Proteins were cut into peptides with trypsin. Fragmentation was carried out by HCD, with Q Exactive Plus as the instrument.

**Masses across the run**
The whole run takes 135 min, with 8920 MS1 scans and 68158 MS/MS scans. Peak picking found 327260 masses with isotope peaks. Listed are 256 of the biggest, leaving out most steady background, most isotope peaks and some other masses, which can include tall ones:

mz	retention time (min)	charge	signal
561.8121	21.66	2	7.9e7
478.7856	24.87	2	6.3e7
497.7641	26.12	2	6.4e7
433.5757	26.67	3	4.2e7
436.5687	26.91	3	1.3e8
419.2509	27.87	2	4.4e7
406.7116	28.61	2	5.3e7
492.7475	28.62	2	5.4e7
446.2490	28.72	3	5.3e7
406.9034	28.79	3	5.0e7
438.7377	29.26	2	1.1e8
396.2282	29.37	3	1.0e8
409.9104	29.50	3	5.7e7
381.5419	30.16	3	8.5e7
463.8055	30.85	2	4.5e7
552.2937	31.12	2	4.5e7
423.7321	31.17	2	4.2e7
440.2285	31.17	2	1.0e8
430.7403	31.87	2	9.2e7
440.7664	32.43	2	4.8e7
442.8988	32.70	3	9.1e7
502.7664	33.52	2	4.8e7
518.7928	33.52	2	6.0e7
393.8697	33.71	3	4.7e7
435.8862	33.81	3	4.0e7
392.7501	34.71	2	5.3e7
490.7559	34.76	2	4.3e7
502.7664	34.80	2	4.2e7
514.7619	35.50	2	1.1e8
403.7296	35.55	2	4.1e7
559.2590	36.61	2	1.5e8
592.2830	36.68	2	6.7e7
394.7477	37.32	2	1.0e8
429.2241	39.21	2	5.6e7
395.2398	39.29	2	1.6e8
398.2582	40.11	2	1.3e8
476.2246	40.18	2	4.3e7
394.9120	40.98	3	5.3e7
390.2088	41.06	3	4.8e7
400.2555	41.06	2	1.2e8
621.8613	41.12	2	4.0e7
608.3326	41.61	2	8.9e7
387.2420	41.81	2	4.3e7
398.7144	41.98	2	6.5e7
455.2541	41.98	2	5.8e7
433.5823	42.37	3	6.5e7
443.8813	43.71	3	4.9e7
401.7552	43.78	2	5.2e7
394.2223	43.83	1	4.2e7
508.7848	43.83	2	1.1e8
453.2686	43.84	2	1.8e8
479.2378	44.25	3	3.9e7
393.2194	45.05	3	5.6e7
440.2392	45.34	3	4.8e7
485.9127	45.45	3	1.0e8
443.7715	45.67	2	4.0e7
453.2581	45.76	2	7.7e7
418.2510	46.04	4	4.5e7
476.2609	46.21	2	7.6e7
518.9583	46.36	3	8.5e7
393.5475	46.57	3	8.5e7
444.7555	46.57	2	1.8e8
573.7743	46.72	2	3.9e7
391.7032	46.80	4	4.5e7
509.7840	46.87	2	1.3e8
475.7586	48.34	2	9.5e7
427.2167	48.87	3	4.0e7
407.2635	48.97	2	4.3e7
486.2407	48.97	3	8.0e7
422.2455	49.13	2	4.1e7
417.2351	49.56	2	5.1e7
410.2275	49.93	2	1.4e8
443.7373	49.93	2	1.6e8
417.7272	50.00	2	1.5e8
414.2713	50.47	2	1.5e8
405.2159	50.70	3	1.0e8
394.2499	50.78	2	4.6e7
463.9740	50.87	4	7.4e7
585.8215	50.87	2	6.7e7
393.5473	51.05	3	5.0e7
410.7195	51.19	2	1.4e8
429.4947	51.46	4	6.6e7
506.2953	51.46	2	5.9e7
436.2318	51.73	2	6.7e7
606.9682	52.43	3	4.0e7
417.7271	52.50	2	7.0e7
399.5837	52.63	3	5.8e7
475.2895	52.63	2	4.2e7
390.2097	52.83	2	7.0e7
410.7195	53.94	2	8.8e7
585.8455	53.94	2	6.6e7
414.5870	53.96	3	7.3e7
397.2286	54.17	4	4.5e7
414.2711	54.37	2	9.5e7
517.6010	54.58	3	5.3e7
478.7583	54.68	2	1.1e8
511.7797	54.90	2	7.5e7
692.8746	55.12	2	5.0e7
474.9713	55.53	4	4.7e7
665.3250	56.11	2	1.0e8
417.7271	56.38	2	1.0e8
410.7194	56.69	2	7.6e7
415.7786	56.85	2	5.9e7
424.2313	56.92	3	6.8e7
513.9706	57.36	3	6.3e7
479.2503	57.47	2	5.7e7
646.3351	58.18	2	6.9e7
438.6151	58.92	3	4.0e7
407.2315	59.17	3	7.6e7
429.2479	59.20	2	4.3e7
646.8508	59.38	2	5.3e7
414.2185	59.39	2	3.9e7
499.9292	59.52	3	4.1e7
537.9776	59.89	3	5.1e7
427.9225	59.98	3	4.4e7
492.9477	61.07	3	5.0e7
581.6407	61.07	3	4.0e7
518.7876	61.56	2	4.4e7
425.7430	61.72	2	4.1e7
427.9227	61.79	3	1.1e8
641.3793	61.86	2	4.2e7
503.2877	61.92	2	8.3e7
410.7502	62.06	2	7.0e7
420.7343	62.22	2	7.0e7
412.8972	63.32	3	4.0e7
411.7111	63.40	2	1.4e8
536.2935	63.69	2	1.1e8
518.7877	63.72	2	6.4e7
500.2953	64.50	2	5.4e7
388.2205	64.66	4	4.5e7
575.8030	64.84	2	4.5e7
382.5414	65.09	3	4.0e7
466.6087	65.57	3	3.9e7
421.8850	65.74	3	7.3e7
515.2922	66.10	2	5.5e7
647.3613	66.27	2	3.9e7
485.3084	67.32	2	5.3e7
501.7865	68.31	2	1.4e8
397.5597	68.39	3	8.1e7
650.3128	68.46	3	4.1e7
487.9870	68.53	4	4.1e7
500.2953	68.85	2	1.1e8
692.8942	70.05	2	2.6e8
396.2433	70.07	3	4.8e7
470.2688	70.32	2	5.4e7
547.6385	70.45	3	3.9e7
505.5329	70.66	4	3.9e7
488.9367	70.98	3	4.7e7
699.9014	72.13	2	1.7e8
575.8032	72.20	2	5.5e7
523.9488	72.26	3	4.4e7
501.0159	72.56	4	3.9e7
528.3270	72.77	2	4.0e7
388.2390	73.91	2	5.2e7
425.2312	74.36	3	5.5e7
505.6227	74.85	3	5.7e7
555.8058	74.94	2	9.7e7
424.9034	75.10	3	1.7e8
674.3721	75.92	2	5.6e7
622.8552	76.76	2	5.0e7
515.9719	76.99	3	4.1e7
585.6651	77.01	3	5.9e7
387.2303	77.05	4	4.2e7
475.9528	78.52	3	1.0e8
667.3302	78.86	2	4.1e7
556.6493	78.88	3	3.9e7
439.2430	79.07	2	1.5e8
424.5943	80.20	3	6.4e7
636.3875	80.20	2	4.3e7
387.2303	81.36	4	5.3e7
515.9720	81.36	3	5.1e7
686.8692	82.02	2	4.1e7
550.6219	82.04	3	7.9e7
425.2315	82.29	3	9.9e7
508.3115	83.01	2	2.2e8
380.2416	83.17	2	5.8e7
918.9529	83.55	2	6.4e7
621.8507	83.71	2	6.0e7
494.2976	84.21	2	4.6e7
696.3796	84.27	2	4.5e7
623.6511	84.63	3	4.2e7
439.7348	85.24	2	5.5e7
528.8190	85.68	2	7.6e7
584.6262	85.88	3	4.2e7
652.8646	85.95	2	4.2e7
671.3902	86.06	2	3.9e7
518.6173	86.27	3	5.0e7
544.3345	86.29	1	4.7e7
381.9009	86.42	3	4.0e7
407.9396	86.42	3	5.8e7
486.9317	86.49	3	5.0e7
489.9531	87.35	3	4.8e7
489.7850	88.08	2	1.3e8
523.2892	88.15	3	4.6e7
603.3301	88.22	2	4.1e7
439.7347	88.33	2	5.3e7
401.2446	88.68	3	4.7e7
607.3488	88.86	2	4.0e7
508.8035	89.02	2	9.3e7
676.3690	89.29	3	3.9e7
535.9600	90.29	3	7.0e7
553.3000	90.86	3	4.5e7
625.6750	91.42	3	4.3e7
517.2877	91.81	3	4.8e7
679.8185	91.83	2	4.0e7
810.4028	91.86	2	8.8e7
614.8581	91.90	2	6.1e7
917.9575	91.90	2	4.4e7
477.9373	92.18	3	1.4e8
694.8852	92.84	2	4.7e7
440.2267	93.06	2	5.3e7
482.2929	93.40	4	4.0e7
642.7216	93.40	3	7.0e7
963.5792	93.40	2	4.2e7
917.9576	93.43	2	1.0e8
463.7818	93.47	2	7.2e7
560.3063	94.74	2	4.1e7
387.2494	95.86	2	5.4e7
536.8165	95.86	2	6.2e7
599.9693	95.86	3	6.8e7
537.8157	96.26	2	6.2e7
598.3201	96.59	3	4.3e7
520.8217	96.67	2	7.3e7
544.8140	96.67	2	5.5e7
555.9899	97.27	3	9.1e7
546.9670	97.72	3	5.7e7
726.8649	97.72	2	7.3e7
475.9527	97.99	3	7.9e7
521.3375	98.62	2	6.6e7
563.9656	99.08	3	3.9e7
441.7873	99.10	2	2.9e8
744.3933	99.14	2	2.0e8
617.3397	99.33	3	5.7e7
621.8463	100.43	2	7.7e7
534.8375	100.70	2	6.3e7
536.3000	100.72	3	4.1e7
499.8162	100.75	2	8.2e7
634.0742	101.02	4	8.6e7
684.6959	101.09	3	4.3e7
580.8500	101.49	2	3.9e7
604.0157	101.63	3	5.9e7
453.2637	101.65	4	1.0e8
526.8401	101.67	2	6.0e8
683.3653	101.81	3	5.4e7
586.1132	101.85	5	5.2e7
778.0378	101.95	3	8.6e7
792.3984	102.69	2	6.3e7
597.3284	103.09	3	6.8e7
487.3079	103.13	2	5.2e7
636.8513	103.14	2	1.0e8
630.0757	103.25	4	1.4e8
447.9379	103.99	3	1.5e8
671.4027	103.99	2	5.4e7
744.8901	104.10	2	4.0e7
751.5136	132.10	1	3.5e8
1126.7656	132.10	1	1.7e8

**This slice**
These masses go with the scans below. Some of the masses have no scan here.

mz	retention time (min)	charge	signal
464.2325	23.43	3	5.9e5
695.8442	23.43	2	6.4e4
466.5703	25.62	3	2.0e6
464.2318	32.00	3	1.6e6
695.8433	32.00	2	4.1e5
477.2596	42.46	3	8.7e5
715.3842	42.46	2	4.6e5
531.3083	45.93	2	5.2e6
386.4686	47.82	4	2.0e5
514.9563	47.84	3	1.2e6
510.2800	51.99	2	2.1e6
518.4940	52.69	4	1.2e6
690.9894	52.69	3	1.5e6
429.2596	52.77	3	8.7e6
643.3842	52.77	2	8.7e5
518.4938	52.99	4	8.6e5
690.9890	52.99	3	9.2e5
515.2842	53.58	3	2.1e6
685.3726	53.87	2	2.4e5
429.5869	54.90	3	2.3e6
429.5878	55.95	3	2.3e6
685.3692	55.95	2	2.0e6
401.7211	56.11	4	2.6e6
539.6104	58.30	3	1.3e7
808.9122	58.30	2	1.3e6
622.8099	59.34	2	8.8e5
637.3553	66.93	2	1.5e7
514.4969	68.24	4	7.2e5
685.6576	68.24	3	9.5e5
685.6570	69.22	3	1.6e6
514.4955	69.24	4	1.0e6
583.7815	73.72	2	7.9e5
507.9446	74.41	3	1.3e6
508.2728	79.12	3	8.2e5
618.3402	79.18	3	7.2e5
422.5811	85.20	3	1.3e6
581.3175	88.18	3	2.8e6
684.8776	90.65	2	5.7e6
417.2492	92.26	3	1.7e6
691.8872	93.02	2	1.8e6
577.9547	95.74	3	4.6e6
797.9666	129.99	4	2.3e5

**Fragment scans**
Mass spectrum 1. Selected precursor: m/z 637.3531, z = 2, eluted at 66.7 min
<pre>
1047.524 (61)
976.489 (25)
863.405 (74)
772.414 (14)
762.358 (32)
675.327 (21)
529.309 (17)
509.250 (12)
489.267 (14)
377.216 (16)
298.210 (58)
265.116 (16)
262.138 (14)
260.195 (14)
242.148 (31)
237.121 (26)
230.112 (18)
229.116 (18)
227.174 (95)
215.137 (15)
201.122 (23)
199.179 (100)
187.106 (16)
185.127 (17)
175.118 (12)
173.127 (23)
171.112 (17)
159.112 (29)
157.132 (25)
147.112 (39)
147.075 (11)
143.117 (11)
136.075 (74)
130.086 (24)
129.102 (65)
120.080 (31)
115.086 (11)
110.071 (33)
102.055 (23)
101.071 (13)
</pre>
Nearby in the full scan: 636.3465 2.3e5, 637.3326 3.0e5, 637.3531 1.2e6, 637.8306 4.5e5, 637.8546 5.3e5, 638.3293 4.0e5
Call: ILAITSGENIDK, probability 99%
Fragment ions: 199.179: a2 | 227.174: b2 | 863.405: y8 | 129.102: y1-H2O | 1047.524: y10 | 298.210: b3 | 147.112: y1 | 762.358: y7 | 157.132: LA-CO internal | 976.489: y9 | 130.086: y1-NH3 | 102.055: imm E | 201.122: ID-CO internal | 675.327: y6 | 229.116: ID internal | 185.127: LA internal | 215.137: IT internal | 489.267: y4 | 262.138: y2

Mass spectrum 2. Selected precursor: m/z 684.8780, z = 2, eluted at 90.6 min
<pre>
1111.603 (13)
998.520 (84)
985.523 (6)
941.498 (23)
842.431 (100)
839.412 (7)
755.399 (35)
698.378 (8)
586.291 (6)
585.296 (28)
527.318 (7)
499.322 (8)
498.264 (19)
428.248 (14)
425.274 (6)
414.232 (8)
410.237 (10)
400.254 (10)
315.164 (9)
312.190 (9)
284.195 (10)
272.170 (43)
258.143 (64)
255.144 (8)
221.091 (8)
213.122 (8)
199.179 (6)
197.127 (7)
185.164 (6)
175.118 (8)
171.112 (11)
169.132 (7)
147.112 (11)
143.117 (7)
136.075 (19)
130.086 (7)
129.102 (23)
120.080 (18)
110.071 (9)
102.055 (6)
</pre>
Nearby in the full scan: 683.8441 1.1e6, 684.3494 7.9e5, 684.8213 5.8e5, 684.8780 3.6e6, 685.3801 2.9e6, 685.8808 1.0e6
Call: SGLLGVSGLSPEPR, probability 99%
Fragment ions: 842.431: y8 | 998.520: y10 | 258.143: b3 | 272.170: y2 | 755.399: y7 | 585.296: y5 | 941.498: y9 | 498.264: y4 | 428.248: b5 | 1111.603: y11 | 171.112: GL internal | 400.254: a5 | 410.237: b5-H2O | 284.195: GLL internal | 255.144: y2-NH3 | 698.378: y6 | 499.322: a6 | 175.118: y1 | 143.117: GL-CO internal | 527.318: b6 | 102.055: imm E

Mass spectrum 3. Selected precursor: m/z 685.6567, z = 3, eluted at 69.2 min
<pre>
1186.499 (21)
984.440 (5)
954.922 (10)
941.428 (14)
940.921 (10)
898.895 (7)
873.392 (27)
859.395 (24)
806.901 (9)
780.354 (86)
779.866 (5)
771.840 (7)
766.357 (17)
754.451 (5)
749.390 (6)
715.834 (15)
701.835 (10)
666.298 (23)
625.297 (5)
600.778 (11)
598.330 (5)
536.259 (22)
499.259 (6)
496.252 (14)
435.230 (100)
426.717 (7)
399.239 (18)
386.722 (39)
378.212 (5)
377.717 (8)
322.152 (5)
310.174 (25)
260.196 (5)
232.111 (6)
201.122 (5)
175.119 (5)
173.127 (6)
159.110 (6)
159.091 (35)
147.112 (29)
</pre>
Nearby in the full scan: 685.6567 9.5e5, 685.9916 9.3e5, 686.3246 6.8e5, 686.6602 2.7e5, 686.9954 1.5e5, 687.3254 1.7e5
Call: REGGVVRN(deam)SDEMVEWYK, probability 99%
Fragment ions: 435.230: b8(2+) | 780.354: b14(2+) | 159.091: imm W | 147.112: y1 | 873.392: b15(2+) | 310.174: y2 | 666.298: b12(2+) | 536.259: b10(2+) | 1186.499: y9 | 715.834: b13(2+) | 941.428: y16-H2O(2+) 13C | 496.252: y3 | 600.778: b11(2+) | 940.921: y16-H2O(2+) | 954.922: b16(2+) | 377.717: b7(2+) | 426.717: b8-NH3(2+) | 771.840: b14-NH3(2+) | 499.259: b5 | 625.297: y4 | 598.330: b6 | 984.440: y7

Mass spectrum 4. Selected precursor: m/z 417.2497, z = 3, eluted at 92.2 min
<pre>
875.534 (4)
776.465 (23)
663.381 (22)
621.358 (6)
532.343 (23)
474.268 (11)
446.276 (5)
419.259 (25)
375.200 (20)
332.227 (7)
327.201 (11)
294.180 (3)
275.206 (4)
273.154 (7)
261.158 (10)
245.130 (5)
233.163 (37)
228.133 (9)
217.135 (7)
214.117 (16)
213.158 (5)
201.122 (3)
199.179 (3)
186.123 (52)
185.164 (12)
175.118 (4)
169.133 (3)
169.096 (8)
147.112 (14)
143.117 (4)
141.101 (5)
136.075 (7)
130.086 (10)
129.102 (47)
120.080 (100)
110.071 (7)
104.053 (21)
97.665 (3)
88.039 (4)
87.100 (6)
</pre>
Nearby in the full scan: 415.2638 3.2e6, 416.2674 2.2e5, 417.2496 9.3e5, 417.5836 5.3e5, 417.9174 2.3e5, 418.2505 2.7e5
Call: FINVLMLSGKK, probability 99%
Fragment ions: 120.080: imm F | 186.123: GK internal | 129.102: y1-H2O | 233.163: a2 | 419.259: y4 | 776.465: y7 | 532.343: y5 | 663.381: y6 | 104.053: imm M | 375.200: b3 | 214.117: NV internal | 147.112: y1 | 185.164: VL-CO internal | 327.201: INV internal | 474.268: b4 | 261.158: b2 | 130.086: y1-NH3 | 228.133: IN internal | 273.154: SGK internal | 217.135: LM-CO internal | 332.227: y3 | 245.130: LM internal | 446.276: a4 | 213.158: VL internal | 275.206: y2 | 875.534: y8 | 201.122: LS internal

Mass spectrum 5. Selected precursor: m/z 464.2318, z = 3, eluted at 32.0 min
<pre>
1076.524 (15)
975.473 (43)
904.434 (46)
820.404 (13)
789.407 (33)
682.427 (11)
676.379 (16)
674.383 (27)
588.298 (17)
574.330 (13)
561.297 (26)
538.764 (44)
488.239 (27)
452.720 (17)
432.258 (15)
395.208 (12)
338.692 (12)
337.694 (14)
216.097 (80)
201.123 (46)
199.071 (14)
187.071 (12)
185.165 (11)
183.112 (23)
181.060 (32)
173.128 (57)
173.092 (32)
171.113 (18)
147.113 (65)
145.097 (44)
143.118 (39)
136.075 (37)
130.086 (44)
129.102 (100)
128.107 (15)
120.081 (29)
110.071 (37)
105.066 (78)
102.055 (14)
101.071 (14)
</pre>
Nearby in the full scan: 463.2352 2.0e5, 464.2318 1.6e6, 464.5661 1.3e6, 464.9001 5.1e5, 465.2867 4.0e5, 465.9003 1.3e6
Call: SQVTADDLEREK, probability 99%
Fragment ions: 129.102: y1-H2O | 216.097: b2 | 147.113: y1 | 173.128: VT-CO internal | 201.123: VT internal | 904.434: y7 | 538.764: y9(2+) | 145.097: TA-CO internal | 130.086: y1-NH3 | 975.473: y8 | 789.407: y6 | 173.092: TA internal | 488.239: y8(2+) | 674.383: y5 | 561.297: y4 | 183.112: VT-H2O internal | 452.720: y7(2+) | 588.298: y10(2+) | 1076.524: y9 | 432.258: y3 | 101.071: imm Q | 199.071: b2-NH3 | 337.694: y5(2+) | 102.055: imm E | 395.208: y6(2+) | 187.071: AD internal

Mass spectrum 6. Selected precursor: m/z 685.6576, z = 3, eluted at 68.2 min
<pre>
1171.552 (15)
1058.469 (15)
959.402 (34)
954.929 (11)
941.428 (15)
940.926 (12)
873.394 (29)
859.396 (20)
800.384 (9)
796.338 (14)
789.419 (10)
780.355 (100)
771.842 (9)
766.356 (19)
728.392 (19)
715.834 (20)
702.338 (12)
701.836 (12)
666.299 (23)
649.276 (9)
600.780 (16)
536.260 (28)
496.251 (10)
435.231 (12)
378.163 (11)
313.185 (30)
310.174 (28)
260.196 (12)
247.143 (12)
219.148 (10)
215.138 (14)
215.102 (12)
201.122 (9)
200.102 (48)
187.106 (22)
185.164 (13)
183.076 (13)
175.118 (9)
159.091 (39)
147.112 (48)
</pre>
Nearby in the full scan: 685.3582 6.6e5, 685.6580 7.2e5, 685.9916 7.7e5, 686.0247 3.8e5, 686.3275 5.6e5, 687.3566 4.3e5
Same precursor as scan 3. The peaks in common include scan 3's b12(2+), b13(2+), b14(2+), b15(2+), b16(2+), y1, y2 and y3.
Call: REGGVVRN(deam)SDEMVEWYK, probability 95%
Fragment ions: 780.355: b14(2+) | 147.112: y1 | 159.091: imm W | 313.185: GGVV internal | 873.394: b15(2+) | 310.174: y2 | 536.260: b10(2+) | 666.299: b12(2+) | 715.834: b13(2+) | 600.780: b11(2+) | 941.428: y16-H2O(2+) 13C | 435.231: b8(2+) | 940.926: y16-H2O(2+) | 954.929: b16(2+) | 496.251: y3 | 771.842: b14-NH3(2+)

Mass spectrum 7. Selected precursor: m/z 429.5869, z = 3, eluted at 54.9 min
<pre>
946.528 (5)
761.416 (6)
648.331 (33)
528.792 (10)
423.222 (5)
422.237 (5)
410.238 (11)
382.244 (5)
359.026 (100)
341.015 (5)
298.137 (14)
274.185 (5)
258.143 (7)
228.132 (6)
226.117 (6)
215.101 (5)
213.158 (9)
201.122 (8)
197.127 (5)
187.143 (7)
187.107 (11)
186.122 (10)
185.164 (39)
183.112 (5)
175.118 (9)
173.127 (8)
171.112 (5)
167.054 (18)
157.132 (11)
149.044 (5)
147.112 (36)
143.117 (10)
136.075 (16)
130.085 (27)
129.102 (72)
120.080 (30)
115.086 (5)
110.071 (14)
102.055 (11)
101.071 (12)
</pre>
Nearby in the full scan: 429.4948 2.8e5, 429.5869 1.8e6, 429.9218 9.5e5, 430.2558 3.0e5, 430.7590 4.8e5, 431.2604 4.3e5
Call: IVQGKIPQ(deam)FQK, probability 50%; IVQGKIPQFQ(deam)K, probability 45%
Fragment ions for the first candidate: 129.102: y1-H2O | 185.164: a2 | 147.112: y1 | 648.331: y5 | 120.080: imm F | 130.085: y1-NH3 | 101.071: imm Q | 213.158: b2 | 258.143: y2-NH3 | 761.416: y6 | 946.528: y8 | 422.237: y3

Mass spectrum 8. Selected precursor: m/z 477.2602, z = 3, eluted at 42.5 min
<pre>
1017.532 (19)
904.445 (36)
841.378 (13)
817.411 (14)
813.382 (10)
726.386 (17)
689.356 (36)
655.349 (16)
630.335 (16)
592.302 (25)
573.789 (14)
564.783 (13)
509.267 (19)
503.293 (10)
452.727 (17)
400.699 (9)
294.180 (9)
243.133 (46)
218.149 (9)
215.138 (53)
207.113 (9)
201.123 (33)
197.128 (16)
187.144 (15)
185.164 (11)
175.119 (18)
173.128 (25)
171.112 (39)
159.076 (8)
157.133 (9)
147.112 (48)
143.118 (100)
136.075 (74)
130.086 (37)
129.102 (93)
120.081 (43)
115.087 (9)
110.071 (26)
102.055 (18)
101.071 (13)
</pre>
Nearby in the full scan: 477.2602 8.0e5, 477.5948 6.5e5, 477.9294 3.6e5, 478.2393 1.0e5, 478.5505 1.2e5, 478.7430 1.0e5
Call: AVIELSQGEERAK, probability 99%
Fragment ions: 143.118: a2 | 129.102: y1-H2O | 215.138: IE-CO internal | 147.112: y1 | 243.133: IE internal | 171.112: b2 | 130.086: y1-NH3 | 904.445: y8 | 689.356: y6 | 201.123: y2-NH3 | 1017.532: y9 | 509.267: y9(2+) | 102.055: imm E | 452.727: y8(2+) | 630.335: y11(2+) | 817.411: y7 | 573.789: y10(2+) | 564.783: y10-H2O(2+) | 101.071: imm Q | 503.293: y4 | 218.149: y2 | 400.699: y7-NH3(2+)

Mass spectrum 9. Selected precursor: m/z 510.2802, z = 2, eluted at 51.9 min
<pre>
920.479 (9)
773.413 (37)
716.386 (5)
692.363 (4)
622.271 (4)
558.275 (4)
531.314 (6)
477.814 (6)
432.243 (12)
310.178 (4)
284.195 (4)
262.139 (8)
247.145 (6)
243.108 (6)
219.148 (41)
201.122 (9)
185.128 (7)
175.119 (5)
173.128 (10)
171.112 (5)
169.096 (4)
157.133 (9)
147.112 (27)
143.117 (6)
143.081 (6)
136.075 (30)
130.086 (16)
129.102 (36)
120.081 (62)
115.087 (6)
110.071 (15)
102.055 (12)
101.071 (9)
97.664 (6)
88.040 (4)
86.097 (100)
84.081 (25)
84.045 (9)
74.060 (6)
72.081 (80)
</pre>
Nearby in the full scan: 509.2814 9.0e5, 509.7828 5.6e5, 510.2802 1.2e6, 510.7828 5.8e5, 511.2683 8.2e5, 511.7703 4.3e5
Call: VFGGQVGIDK, probability 99%
Fragment ions: 86.097: imm L/I | 72.081: imm V | 120.081: imm F | 219.148: a2 | 773.413: y8 | 129.102: y1-H2O | 147.112: y1 | 84.081: imm K-NH3 | 130.086: y1-NH3 | 432.243: y4 | 101.071: imm Q | 920.479: y9 | 84.045: imm Q-NH3 | 262.139: y2 | 247.145: b2 | 143.117: GI-CO internal | 243.108: GGQ internal | 531.314: y5 | 171.112: GI internal | 716.386: y7 | 88.040: imm D

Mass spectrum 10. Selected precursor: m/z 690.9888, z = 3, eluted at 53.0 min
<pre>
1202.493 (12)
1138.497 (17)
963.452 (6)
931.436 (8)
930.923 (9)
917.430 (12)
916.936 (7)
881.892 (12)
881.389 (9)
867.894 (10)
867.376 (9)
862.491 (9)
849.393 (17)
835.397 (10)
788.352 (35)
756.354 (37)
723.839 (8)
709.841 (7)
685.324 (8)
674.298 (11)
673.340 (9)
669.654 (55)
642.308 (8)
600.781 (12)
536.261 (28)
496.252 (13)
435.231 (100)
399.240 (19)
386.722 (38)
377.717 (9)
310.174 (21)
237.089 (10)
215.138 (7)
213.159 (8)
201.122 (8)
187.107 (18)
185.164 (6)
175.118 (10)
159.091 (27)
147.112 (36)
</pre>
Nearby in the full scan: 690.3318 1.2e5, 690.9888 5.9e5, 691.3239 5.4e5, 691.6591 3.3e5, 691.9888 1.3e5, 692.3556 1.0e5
Relative to scan 6, this peptide measures about 15.99 Da heavier. Shared peaks include scan 6's b8(2+), b10(2+), b11(2+), y1, y2 and y3. Moved by the same mass, divided by the ion's charge: scan 6's b12(2+) to 674.298, b14(2+) to 788.352, b15(2+) to 881.389.
Call: REGGVVRN(deam)SDEM(ox)VEWYK, probability 98%
Fragment ions: 435.231: b8(2+) | 669.654: p-CH4SO(3+) | 147.112: y1 | 788.352: b14(2+) | 536.261: b10(2+) | 159.091: imm W | 310.174: y2 | 1138.497: y9-CH4SO | 496.252: y3 | 881.892: b15(2+) 13C | 1202.493: y9 | 600.781: b11(2+) | 674.298: b12(2+) | 881.389: b15(2+) | 377.717: b7(2+)

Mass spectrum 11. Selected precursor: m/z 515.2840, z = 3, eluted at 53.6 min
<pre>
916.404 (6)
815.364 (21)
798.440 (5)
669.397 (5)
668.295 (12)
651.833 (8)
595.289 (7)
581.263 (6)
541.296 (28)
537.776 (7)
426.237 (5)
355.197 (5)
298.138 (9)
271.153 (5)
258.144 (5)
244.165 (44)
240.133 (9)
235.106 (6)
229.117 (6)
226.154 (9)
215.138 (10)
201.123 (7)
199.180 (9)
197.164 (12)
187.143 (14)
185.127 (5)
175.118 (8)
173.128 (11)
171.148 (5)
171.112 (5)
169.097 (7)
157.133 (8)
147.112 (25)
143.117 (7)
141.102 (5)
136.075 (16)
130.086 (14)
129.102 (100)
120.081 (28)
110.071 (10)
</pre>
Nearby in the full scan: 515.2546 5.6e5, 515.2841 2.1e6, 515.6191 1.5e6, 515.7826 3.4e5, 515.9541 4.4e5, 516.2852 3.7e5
Call: KILN(deam)FEEKPAEPK, probability 98%
Fragment ions: 129.102: y1-H2O | 244.165: y2 | 541.296: y5 | 120.081: imm F | 147.112: y1 | 130.086: y1-NH3 | 298.138: PAE internal | 226.154: y2-H2O | 651.833: y11(2+) | 595.289: y10(2+) | 537.776: y9(2+) | 798.440: y7 | 355.197: y3-H2O | 669.397: y6 | 271.153: y5(2+) | 426.237: y4-H2O

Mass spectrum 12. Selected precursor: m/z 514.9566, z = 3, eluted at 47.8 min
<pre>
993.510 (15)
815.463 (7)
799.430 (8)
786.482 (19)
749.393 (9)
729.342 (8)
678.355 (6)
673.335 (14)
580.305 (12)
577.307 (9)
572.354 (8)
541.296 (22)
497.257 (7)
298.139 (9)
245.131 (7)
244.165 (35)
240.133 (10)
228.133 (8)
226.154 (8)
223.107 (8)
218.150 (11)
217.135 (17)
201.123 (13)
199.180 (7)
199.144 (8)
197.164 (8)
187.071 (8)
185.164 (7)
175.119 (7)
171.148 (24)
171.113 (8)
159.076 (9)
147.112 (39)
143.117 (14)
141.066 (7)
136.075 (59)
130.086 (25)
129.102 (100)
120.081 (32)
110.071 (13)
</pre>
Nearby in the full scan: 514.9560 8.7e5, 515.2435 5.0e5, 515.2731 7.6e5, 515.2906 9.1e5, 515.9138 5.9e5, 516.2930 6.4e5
Relative to scan 11, this peptide measures about 0.98 Da lighter. Shared peaks include that scan's y1, y2 and y5.
Call: KILNFEEKPAEPK, probability 90%
Fragment ions: 129.102: y1-H2O | 147.112: y1 | 244.165: y2 | 120.081: imm F | 130.086: y1-NH3 | 541.296: y5 | 298.139: PAE internal | 577.307: b10-NH3(2+) | 226.154: b4-H2O(2+)

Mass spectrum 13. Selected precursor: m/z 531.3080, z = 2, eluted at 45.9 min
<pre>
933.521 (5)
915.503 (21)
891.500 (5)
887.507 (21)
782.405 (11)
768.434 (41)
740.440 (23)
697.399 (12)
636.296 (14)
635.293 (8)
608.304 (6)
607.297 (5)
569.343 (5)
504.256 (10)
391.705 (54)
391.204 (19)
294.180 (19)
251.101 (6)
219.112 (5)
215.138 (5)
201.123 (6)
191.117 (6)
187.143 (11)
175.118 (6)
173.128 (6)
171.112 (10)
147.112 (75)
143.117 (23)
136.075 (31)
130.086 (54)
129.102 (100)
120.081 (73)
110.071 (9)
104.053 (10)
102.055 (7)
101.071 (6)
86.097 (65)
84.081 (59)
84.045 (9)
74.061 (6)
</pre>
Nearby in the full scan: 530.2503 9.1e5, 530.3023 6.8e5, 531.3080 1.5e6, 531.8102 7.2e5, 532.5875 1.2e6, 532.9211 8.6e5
Call: GLLREQAFK, probability 99%
Fragment ions: 129.102: y1-H2O | 147.112: y1 | 120.081: imm F | 86.097: imm L/I | 84.081: imm K-NH3 | 130.086: y1-NH3 | 768.434: b7 | 143.117: a2 | 740.440: a7 | 887.507: a8 | 915.503: b8 | 294.180: y2 | 697.399: b6 | 171.112: b2 | 84.045: imm E-H2O | 102.055: imm E | 191.117: AF-CO internal | 101.071: imm Q | 219.112: AF internal | 569.343: b5 | 891.500: y7

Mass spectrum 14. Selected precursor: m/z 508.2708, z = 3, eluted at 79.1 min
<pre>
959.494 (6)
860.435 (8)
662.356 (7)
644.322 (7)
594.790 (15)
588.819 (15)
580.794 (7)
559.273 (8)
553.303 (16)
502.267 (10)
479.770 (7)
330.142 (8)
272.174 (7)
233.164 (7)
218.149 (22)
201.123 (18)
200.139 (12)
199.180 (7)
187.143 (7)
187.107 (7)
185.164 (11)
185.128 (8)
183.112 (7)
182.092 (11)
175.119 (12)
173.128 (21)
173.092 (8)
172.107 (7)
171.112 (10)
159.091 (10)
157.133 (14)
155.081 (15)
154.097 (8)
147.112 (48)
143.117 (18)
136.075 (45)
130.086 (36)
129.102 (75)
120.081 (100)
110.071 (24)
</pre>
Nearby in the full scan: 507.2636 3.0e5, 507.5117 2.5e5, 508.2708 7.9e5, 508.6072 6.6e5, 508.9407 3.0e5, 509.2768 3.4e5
Call: QAFAFLRN(deam)EGAVAK, probability 80%; none of these, probability 20%
Fragment ions: 120.081: imm F | 129.102: y1-H2O | 147.112: y1 | 130.086: y1-NH3 | 218.149: y2 | 201.123: y2-NH3 | 143.117: AV-CO internal | 553.303: y10(2+) | 594.790: b11-H2O(2+) | 588.819: y11(2+) | 200.139: y2-H2O | 182.092: b2-H2O | 502.267: p-H2O(3+) | 171.112: AV internal | 559.273: b10-H2O(2+) | 330.142: b3-NH3 | 479.770: y9(2+) | 662.356: y12(2+) | 172.107: a2 | 644.322: b12-H2O(2+)

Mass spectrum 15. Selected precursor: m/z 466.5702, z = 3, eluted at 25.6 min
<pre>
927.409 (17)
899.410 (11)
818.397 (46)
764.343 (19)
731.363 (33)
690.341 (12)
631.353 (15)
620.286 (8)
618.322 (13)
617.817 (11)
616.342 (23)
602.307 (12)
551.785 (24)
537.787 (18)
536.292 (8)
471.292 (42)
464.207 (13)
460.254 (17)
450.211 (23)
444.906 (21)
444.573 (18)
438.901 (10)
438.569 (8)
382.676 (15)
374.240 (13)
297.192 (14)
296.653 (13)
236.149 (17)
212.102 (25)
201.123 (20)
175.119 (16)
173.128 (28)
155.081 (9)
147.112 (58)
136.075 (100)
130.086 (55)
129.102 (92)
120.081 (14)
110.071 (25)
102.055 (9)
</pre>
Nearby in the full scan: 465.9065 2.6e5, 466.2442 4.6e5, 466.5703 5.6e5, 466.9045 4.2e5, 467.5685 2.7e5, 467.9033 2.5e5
Call: YYRHSGYPGGLK, probability 99%
Fragment ions: 136.075: imm Y | 129.102: y1-H2O | 147.112: y1 | 130.086: y1-NH3 | 471.292: y5 | 110.071: imm H | 212.102: PGG internal | 764.343: b6 | 927.409: b7 | 236.149: y5(2+) | 382.676: b6(2+) | 618.322: y11(2+) 13C | 464.207: b7(2+) | 374.240: y4 | 617.817: y11(2+) | 899.410: a7 | 155.081: PG internal | 620.286: b4 | 536.292: y10(2+)

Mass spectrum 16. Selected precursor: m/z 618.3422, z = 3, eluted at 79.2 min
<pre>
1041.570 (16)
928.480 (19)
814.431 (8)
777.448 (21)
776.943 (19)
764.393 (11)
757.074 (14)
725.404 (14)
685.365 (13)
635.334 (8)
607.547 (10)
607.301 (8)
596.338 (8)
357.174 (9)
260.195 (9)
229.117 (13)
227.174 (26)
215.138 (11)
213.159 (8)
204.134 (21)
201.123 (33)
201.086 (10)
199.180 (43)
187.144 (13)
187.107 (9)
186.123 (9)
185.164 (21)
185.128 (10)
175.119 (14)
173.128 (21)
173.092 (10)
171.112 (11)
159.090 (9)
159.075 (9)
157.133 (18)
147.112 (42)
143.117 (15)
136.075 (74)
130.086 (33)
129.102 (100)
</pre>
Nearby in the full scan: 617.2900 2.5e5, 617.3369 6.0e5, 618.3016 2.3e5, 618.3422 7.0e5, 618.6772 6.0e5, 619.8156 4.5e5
Call: LLVGNDTVLGHVQTTTGK, probability 90%
Fragment ions: 129.102: y1-H2O | 199.180: a2 | 147.112: y1 | 130.086: y1-NH3 | 227.174: b2 | 204.134: y2 | 928.480: y9 | 1041.570: y10 | 764.393: y15(2+) | 187.107: y2-NH3 | 186.123: y2-H2O | 635.334: y6

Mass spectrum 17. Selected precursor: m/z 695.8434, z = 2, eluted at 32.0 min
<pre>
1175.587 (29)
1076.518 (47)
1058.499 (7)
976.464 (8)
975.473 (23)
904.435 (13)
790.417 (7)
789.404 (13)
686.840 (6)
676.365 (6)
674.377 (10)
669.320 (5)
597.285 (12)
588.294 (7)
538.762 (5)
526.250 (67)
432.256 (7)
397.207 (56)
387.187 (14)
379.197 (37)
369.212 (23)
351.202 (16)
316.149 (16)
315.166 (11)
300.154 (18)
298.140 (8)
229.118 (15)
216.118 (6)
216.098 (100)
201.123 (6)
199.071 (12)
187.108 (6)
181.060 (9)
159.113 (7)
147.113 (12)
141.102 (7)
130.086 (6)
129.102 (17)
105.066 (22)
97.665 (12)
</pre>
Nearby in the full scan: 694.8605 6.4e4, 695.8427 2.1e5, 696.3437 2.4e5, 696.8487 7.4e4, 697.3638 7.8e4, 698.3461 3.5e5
Same neutral mass as scan 5, in a different charge state and at about the same time. Recurring here: scan 5's y3, y5, y6, y7, y8, y9, y9(2+) and y10(2+).
Call: SQVTADDLEREK, probability 99%
Fragment ions: 216.098: b2 | 1076.518: y9 | 1175.587: y10 | 975.473: y8 | 129.102: y1-H2O | 229.118: DL internal | 387.187: VTAD internal | 904.435: y7 | 789.404: y6 | 199.071: b2-NH3 | 147.113: y1 | 315.166: b3 | 674.377: y5 | 298.140: b3-NH3 | 588.294: y10(2+) | 1058.499: y9-H2O | 432.256: y3 | 130.086: y1-NH3 | 201.123: VT internal | 686.840: p-H2O(2+) | 538.762: y9(2+)

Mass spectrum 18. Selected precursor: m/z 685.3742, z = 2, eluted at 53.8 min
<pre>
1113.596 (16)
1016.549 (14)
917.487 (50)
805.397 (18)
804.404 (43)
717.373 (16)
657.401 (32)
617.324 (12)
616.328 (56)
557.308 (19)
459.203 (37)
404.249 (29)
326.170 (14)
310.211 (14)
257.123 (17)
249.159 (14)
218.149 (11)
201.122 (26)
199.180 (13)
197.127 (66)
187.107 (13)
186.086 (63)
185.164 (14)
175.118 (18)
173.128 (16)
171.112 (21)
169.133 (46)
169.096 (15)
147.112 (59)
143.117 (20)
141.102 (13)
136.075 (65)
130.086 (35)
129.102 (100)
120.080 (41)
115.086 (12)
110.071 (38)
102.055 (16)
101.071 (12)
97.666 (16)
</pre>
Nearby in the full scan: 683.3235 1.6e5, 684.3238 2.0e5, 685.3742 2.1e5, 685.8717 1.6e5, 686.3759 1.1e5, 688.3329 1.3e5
Call: ANAPVISTPDSAVK, probability 90%
Fragment ions: 129.102: y1-H2O | 186.086: b2 | 147.112: y1 | 616.328: y6 | 917.487: y9 | 804.404: y8 | 130.086: y1-NH3 | 404.249: y4 | 557.308: y11(2+) | 257.123: b3 | 717.373: y7 | 1016.549: y10 | 310.211: PVI internal

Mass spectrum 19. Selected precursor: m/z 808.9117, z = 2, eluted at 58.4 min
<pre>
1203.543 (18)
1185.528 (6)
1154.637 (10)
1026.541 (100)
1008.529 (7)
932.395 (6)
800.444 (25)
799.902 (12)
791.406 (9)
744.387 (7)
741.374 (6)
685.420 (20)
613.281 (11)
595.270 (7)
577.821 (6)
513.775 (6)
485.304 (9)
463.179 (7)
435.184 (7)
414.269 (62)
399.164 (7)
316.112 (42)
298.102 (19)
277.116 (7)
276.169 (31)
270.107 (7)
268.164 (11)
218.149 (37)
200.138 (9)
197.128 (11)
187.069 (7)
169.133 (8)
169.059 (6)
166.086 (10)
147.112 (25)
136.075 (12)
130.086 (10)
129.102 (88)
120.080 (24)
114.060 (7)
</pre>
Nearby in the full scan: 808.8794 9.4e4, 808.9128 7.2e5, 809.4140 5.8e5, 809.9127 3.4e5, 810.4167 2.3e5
Call: EGEFKPEDSLAPVAK, probability 99%
Fragment ions: 1026.541: y10 | 129.102: y1-H2O | 414.269: y4 | 316.112: b3 | 218.149: y2 | 276.169: FK internal | 147.112: y1 | 800.444: y8 | 120.080: imm F | 685.420: y7 | 298.102: b3-H2O | 1203.543: b11 | 799.902: p-H2O(2+) | 268.164: APV internal | 197.128: PV internal | 613.281: PEDSLA internal | 130.086: y1-NH3 | 1154.637: y11 | 200.138: y2-H2O | 485.304: y5 | 169.133: PV-CO internal | 1008.529: y10-H2O | 744.387: y14(2+) | 435.184: a4 | 463.179: b4 | 187.069: b2 | 277.116: EF internal | 1185.528: b11-H2O | 577.821: y11(2+) | 932.395: b8 | 513.775: y10(2+) | 169.059: b2-H2O

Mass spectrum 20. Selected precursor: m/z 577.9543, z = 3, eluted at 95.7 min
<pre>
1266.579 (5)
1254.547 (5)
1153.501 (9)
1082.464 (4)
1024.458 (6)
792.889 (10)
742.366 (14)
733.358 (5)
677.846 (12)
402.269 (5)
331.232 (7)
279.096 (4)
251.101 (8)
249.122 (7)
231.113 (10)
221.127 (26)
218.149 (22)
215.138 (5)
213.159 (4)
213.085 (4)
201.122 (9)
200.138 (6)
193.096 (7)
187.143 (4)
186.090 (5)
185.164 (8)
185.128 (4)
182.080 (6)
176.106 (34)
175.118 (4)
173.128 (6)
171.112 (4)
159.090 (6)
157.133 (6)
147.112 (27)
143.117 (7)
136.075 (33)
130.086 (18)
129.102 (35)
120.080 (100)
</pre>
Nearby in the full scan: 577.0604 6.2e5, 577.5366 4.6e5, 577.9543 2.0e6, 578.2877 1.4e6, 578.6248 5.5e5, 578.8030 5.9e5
Call: FTEGAFRDWGYALAK, probability 99%
Fragment ions: 120.080: imm F | 129.102: y1-H2O | 136.075: imm Y | 147.112: y1 | 221.127: a2 | 218.149: y2 | 130.086: y1-NH3 | 742.366: y13(2+) | 677.846: y12(2+) | 792.889: y14(2+) | 231.113: b2-H2O | 201.122: y2-NH3 | 249.122: b2 | 331.232: y3 | 157.133: AL-CO internal | 159.090: imm W | 200.138: y2-H2O | 402.269: y4 | 733.358: y13-H2O(2+) | 185.128: AL internal

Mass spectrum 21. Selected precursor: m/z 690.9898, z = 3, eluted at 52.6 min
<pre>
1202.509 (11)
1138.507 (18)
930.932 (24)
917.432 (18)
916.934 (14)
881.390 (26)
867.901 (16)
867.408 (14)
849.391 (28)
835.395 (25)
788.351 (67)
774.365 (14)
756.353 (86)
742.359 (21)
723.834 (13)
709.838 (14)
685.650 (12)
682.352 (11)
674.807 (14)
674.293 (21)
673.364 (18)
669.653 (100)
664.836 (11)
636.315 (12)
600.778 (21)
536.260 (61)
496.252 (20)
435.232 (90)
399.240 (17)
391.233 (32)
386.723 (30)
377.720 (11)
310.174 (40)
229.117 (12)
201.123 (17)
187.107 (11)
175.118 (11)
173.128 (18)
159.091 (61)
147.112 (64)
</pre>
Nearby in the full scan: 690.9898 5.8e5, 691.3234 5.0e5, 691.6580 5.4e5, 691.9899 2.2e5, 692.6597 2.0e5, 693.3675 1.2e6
The same precursor as scan 10 and at about the same time. The peaks in common include that scan's b11(2+), b12(2+), b14(2+), b15(2+), y1, y2, y3 and y9.
Call: REGGVVRN(deam)SDEM(ox)VEWYK, probability 98%
Fragment ions: 669.653: p-CH4SO(3+) | 435.232: b8(2+) | 788.351: b14(2+) | 147.112: y1 | 536.260: b10(2+) | 159.091: imm W | 310.174: y2 | 881.390: b15(2+) | 600.778: b11(2+) | 674.293: b12(2+) | 496.252: y3 | 201.123: VE-CO internal | 723.834: b13(2+) | 229.117: VE internal | 377.720: b7(2+) | 1202.509: y9

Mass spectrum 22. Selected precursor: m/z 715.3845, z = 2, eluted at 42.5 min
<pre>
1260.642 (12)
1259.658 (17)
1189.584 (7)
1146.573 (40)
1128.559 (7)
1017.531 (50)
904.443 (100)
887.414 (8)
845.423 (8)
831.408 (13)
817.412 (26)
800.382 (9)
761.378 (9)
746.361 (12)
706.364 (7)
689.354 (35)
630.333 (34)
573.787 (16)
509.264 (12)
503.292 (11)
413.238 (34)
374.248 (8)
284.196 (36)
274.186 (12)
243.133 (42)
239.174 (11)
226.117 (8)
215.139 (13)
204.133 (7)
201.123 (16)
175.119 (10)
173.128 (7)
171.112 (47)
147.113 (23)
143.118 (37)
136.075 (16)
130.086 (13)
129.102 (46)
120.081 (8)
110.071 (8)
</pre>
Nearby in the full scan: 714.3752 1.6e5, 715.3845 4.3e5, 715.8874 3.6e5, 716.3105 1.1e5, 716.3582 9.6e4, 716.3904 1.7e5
The same neutral mass as scan 8, at another charge and at about the same time. Recurring here: scan 8's y4, y6, y7, y8, y9, y9(2+), y10(2+) and y11(2+).
Call: AVIELSQGEERAK, probability 99%
Fragment ions: 904.443: y8 | 1017.531: y9 | 171.112: b2 | 129.102: y1-H2O | 243.133: IE internal | 1146.573: y10 | 143.118: a2 | 284.196: b3 | 689.354: y6 | 413.238: b4 | 630.333: y11(2+) | 817.412: y7 | 147.113: y1 | 1259.658: y11 | 573.787: y10(2+) | 201.123: y2-NH3 | 130.086: y1-NH3 | 215.139: IE-CO internal | 509.264: y9(2+) | 503.292: y4 | 800.382: y7-NH3 | 374.248: y3 | 887.414: y8-NH3 | 1128.559: y10-H2O

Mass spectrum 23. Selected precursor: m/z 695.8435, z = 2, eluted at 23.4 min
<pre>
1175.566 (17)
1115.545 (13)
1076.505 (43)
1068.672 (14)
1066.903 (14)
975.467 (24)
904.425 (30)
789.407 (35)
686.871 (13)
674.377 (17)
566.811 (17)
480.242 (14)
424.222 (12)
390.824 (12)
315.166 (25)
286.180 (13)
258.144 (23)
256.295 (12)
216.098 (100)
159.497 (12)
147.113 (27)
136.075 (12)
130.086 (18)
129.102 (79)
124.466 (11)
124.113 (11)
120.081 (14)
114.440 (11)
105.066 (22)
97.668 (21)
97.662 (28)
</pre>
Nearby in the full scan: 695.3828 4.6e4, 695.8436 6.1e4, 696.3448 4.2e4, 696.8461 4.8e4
The same precursor as scan 17, but 9 min earlier. Shared peaks include scan 17's b2, b3, y1, y5, y6, y7, y8 and y9.
Call: SQVTADDLEREK, probability 99%
Fragment ions: 216.098: b2 | 129.102: y1-H2O | 1076.505: y9 | 789.407: y6 | 904.425: y7 | 147.113: y1 | 315.166: b3 | 975.467: y8 | 258.144: y2-H2O | 130.086: y1-NH3 | 674.377: y5 | 1115.545: b10

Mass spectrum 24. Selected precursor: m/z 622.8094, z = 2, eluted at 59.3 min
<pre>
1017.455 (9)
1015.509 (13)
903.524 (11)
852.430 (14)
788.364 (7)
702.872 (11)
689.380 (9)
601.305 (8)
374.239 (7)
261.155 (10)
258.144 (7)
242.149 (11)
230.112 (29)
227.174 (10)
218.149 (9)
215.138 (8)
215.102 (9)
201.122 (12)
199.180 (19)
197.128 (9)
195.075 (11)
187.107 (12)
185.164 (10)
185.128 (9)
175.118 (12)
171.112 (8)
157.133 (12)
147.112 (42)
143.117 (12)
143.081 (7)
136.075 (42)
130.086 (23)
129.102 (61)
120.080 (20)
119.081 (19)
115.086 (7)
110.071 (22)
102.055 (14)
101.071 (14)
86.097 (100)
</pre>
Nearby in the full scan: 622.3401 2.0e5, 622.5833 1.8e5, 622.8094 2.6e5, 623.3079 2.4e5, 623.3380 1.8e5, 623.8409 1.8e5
Call: TQYYSVELGGK, probability 99%
Fragment ions: 86.097: imm L/I | 129.102: y1-H2O | 136.075: imm Y | 147.112: y1 | 230.112: b2 | 130.086: y1-NH3 | 101.071: imm Q | 102.055: imm E | 852.430: y8 | 1015.509: y9 | 187.107: y2-NH3 | 143.117: LG-CO internal | 261.155: y3 | 689.380: y7 | 171.112: LG internal | 374.239: y4

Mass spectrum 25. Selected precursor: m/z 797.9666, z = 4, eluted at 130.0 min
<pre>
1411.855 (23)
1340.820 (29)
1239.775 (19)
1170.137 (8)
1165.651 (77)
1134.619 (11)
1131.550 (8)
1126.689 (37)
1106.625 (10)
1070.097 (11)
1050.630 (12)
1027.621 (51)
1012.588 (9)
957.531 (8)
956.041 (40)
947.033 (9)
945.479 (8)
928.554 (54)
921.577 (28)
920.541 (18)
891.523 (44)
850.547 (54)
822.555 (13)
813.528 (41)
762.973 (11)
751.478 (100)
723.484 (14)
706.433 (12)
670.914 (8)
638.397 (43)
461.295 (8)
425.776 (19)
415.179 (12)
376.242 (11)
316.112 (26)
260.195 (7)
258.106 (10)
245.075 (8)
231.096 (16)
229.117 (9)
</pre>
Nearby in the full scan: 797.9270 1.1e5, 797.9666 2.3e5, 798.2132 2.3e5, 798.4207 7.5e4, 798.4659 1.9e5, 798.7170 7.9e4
Call: ASRPLLIVAEDIEGEALATLVVN(deam)NIRGILK, probability 85%; none of these, probability 15%
Fragment ions: 751.478: b7 | 1165.651: b11 | 850.547: b8 | 928.554: y8 | 1027.621: y9 | 891.523: y17(2+) | 638.397: b6 | 813.528: y7 | 956.041: y18(2+) | 1126.689: y10 | 1340.820: y12 | 921.577: b9 | 316.112: AED internal | 1411.855: y13 | 1239.775: y11 | 425.776: b8(2+) | 723.484: a7 | 822.555: a8 | 706.433: y13(2+) | 415.179: VAED internal | 1050.630: b10 | 1070.097: y20(2+) | 376.242: b7(2+) | 762.973: y14(2+) | 1134.619: y21(2+) | 258.106: GEA internal | 947.033: y18-H2O(2+) | 1012.588: y19(2+) | 229.117: DI internal | 670.914: y12(2+) | 461.295: b9(2+) | 245.075: ED internal | 1170.137: y22(2+) | 260.195: y2

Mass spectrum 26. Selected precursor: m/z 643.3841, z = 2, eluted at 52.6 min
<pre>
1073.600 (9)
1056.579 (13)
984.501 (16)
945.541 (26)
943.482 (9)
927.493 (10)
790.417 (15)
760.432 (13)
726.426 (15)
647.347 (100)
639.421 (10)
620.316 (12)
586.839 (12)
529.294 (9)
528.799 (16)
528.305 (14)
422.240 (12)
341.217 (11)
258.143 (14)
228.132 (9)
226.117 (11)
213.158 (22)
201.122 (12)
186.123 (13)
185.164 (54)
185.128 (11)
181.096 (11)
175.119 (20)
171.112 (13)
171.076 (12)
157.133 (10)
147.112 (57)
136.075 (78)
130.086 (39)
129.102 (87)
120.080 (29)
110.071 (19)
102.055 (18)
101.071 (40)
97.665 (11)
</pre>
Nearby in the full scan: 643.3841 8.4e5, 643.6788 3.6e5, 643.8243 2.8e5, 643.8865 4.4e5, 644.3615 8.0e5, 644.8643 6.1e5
Call: IVQGKIPQFQK, probability 99%
Fragment ions: 647.347: y5 | 129.102: y1-H2O | 147.112: y1 | 185.164: a2 | 101.071: imm Q | 130.086: y1-NH3 | 120.080: imm F | 945.541: y8 | 213.158: b2 | 528.799: y9-NH3(2+) | 258.143: y2-NH3 | 760.432: y6 | 186.123: GK internal | 1056.579: y9-NH3 | 422.240: y3 | 586.839: y10(2+) | 226.117: PQ internal | 341.217: b3 | 639.421: b6 | 1073.600: y9 | 228.132: VQ internal

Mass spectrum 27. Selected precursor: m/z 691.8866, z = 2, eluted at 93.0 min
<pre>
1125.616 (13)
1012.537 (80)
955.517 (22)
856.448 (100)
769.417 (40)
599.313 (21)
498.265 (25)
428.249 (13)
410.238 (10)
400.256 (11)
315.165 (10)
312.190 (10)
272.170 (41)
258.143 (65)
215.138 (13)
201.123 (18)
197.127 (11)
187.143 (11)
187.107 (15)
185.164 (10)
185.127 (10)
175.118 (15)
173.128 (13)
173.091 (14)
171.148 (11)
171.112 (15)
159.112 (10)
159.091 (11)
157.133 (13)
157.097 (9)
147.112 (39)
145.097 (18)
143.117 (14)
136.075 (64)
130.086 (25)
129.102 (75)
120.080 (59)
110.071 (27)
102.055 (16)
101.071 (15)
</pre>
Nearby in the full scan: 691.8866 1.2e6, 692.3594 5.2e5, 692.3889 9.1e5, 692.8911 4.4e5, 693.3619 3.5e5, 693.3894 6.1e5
Call: SGLLGVSGLSPE(me)PR, probability 40%; none of these, probability 60%
Fragment ions: 856.448: y8 | 1012.537: y10 | 129.102: GV-CO internal | 258.143: b3 | 272.170: y2 | 769.417: y7 | 955.517: y9 | 599.313: y5 | 201.123: LS internal | 175.118: y1 | 171.112: GL internal | 187.107: VS internal | 143.117: GL-CO internal | 428.249: b5 | 1125.616: y11 | 173.128: LS-CO internal | 400.256: a5 | 159.112: VS-CO internal | 410.238: b5-H2O | 157.097: GV internal

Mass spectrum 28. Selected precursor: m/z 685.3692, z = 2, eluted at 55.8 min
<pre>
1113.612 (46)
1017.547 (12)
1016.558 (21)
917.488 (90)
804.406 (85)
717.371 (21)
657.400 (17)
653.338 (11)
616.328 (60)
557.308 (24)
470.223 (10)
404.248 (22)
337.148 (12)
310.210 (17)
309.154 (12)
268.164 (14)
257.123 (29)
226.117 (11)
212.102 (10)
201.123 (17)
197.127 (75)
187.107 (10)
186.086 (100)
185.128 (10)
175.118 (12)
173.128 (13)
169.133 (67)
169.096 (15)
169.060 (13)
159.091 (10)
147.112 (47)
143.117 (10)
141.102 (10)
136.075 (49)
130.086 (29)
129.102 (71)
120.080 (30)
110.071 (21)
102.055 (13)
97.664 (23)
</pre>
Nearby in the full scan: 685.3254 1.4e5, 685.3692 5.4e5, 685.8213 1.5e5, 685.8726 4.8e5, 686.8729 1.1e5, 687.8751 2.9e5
Same precursor as scan 18, but 2 min later. Shared peaks include that scan's y1, y4, y6, y7, y8, y9, y10 and y11(2+).
Call: ANAPVISTPDSAVK, probability 99%
Fragment ions: 186.086: b2 | 917.488: y9 | 804.406: y8 | 197.127: PV internal | 129.102: y1-H2O | 169.133: PV-CO internal | 616.328: y6 | 147.112: y1 | 1113.612: y11 | 130.086: y1-NH3 | 257.123: b3 | 557.308: y11(2+) | 404.248: y4 | 717.371: y7 | 1016.558: y10 | 310.210: PVI internal | 201.123: IS internal | 169.096: AP internal | 268.164: APV internal | 173.128: IS-CO internal | 169.060: b2-NH3 | 337.148: b4-NH3 | 470.223: PDSAV internal | 141.102: AP-CO internal

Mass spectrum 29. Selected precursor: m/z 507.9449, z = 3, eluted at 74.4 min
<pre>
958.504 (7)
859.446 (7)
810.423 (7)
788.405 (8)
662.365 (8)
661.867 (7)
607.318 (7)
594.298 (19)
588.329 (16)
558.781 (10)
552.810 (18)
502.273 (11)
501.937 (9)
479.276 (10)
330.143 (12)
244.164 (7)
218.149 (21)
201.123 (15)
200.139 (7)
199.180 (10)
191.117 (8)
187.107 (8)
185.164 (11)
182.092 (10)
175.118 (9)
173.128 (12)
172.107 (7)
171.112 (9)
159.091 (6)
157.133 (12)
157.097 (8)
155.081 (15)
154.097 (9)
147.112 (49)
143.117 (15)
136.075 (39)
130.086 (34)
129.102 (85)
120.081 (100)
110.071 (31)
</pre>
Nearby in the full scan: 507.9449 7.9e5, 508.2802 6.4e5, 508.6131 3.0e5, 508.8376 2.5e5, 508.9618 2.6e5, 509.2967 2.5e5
Call: QAFAFLRNEGAVAK, probability 90%
Fragment ions: 120.081: imm F | 129.102: y1-H2O | 147.112: y1 | 130.086: y1-NH3 | 218.149: y2 | 594.298: b11-H2O(2+) | 552.810: y10(2+) | 588.329: y11(2+) | 143.117: AV-CO internal | 201.123: y2-NH3 | 330.143: b3-NH3 | 502.273: p-H2O(3+) 13C | 182.092: b2-H2O | 558.781: b10-H2O(2+) | 479.276: y9(2+) | 171.112: AV internal | 501.937: p-H2O(3+) | 662.365: y12(2+) 13C | 661.867: y12(2+) | 172.107: a2 | 200.139: y2-H2O

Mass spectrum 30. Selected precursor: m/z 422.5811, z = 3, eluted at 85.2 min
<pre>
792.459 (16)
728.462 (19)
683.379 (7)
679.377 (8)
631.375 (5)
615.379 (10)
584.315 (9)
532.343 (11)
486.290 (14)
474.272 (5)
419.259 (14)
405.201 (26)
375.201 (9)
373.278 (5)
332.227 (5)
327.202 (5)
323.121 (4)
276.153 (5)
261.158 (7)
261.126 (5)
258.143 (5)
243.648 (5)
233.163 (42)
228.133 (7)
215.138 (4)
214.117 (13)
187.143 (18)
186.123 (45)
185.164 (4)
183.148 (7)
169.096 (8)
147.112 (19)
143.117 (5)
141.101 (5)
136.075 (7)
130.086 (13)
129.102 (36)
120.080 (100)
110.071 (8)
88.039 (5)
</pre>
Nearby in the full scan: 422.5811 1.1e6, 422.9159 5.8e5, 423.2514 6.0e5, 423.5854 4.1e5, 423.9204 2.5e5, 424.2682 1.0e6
Relative to scan 4, the neutral mass is about 15.99 Da heavier. The peaks in common include that scan's b2, b3, b4, y1, y3, y4 and y5. Moved by the same mass: scan 4's y6 to 679.377, y7 to 792.459.
Call: FINVLM(ox)LSGKK, probability 99%
Fragment ions: 120.080: imm F | 186.123: GK internal | 233.163: a2 | 129.102: y1-H2O | 147.112: y1 | 728.462: y7-CH4SO | 792.459: y7 | 419.259: y4 | 130.086: y1-NH3 | 214.117: NV internal | 532.343: y5 | 615.379: y6-CH4SO | 375.201: b3 | 679.377: y6 | 228.133: IN internal | 261.158: b2 | 258.143: LSG internal | 332.227: y3 | 327.202: INV internal | 261.126: LM(ox) internal | 474.272: b4

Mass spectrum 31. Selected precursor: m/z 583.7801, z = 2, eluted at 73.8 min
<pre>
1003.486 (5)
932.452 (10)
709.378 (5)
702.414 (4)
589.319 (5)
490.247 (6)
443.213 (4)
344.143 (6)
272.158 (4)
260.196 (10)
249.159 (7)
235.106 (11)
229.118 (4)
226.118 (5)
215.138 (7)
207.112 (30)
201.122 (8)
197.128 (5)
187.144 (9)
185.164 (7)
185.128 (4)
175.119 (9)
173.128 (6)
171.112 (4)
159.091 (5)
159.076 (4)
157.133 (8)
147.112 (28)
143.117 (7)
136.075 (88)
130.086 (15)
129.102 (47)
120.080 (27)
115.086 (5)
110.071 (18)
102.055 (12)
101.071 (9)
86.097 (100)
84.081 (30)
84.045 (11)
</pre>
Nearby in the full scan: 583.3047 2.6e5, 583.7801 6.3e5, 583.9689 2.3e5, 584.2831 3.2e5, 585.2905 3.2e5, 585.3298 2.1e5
Call: YADDLVN(deam)DIK, probability 95%
Fragment ions: 86.097: imm L/I | 136.075: imm Y | 129.102: y1-H2O | 207.112: a2 | 84.081: imm K-NH3 | 147.112: y1 | 130.086: y1-NH3 | 235.106: b2 | 260.196: y2 | 932.452: y8 | 201.122: DL-CO internal | 344.143: DDL internal | 490.247: y4 | 1003.486: y9 | 589.319: y5 | 229.118: DL internal | 443.213: DDLV internal

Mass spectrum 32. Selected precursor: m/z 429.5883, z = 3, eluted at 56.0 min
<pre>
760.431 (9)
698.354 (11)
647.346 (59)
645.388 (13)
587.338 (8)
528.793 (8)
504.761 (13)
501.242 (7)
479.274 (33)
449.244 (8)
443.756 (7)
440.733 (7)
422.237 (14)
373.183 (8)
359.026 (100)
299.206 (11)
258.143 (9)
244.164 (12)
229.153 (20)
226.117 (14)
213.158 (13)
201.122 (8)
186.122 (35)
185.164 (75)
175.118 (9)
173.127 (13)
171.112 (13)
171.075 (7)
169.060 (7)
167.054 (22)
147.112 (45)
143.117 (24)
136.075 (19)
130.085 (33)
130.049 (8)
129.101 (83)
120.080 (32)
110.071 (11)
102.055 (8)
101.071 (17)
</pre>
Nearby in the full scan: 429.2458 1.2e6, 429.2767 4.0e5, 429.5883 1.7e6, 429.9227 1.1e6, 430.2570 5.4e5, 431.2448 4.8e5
Relative to scan 26, the neutral mass is about 0.99 Da heavier. Recurring here: scan 26's b2, y1, y3, y5 and y6.
Call: IVQ(deam)GKIPQFQK, probability 90%
Fragment ions: 129.101: y1-H2O | 185.164: a2 | 647.346: y5 | 147.112: y1 | 130.085: y1-NH3 | 120.080: imm F | 101.071: imm Q | 422.237: y3 | 213.158: b2 | 299.206: GKI internal | 760.431: y6 | 258.143: y2-NH3 | 373.183: PQF internal | 501.242: PQFQ internal

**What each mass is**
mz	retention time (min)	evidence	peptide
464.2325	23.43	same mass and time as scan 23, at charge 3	SQVTADDLEREK
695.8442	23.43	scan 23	SQVTADDLEREK
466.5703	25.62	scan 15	YYRHSGYPGGLK
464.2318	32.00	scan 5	SQVTADDLEREK
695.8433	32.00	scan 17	SQVTADDLEREK
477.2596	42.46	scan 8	AVIELSQGEERAK
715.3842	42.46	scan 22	AVIELSQGEERAK
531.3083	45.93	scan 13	GLLREQAFK
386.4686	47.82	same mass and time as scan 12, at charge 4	KILNFEEKPAEPK
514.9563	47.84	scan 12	KILNFEEKPAEPK
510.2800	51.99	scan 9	VFGGQVGIDK
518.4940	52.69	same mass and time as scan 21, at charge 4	REGGVVRN(deam)SDEM(ox)VEWYK
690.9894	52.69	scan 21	REGGVVRN(deam)SDEM(ox)VEWYK
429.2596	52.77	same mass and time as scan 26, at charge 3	IVQGKIPQFQK
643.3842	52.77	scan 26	IVQGKIPQFQK
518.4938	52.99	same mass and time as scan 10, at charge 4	REGGVVRN(deam)SDEM(ox)VEWYK
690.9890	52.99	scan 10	REGGVVRN(deam)SDEM(ox)VEWYK
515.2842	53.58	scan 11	KILN(deam)FEEKPAEPK
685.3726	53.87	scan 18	ANAPVISTPDSAVK
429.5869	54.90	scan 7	IVQGKIPQ(deam)FQK (site uncertain)
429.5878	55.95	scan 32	IVQ(deam)GKIPQFQK
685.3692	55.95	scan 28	ANAPVISTPDSAVK
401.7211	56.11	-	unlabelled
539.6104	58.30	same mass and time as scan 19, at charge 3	EGEFKPEDSLAPVAK
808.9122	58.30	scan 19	EGEFKPEDSLAPVAK
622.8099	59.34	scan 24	TQYYSVELGGK
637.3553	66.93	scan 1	ILAITSGENIDK
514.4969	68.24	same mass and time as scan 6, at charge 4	REGGVVRN(deam)SDEMVEWYK
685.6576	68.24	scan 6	REGGVVRN(deam)SDEMVEWYK
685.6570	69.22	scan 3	REGGVVRN(deam)SDEMVEWYK
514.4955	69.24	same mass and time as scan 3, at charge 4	REGGVVRN(deam)SDEMVEWYK
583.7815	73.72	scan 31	YADDLVN(deam)DIK
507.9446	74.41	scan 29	QAFAFLRNEGAVAK
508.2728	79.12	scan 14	QAFAFLRN(deam)EGAVAK (uncertain)
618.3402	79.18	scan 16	LLVGNDTVLGHVQTTTGK
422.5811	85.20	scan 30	FINVLM(ox)LSGKK
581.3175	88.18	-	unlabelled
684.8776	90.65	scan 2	SGLLGVSGLSPEPR
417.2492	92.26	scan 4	FINVLMLSGKK
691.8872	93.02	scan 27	SGLLGVSGLSPE(me)PR (only a guess)
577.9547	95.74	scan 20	FTEGAFRDWGYALAK
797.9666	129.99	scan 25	ASRPLLIVAEDIEGEALATLVVN(deam)NIRGILK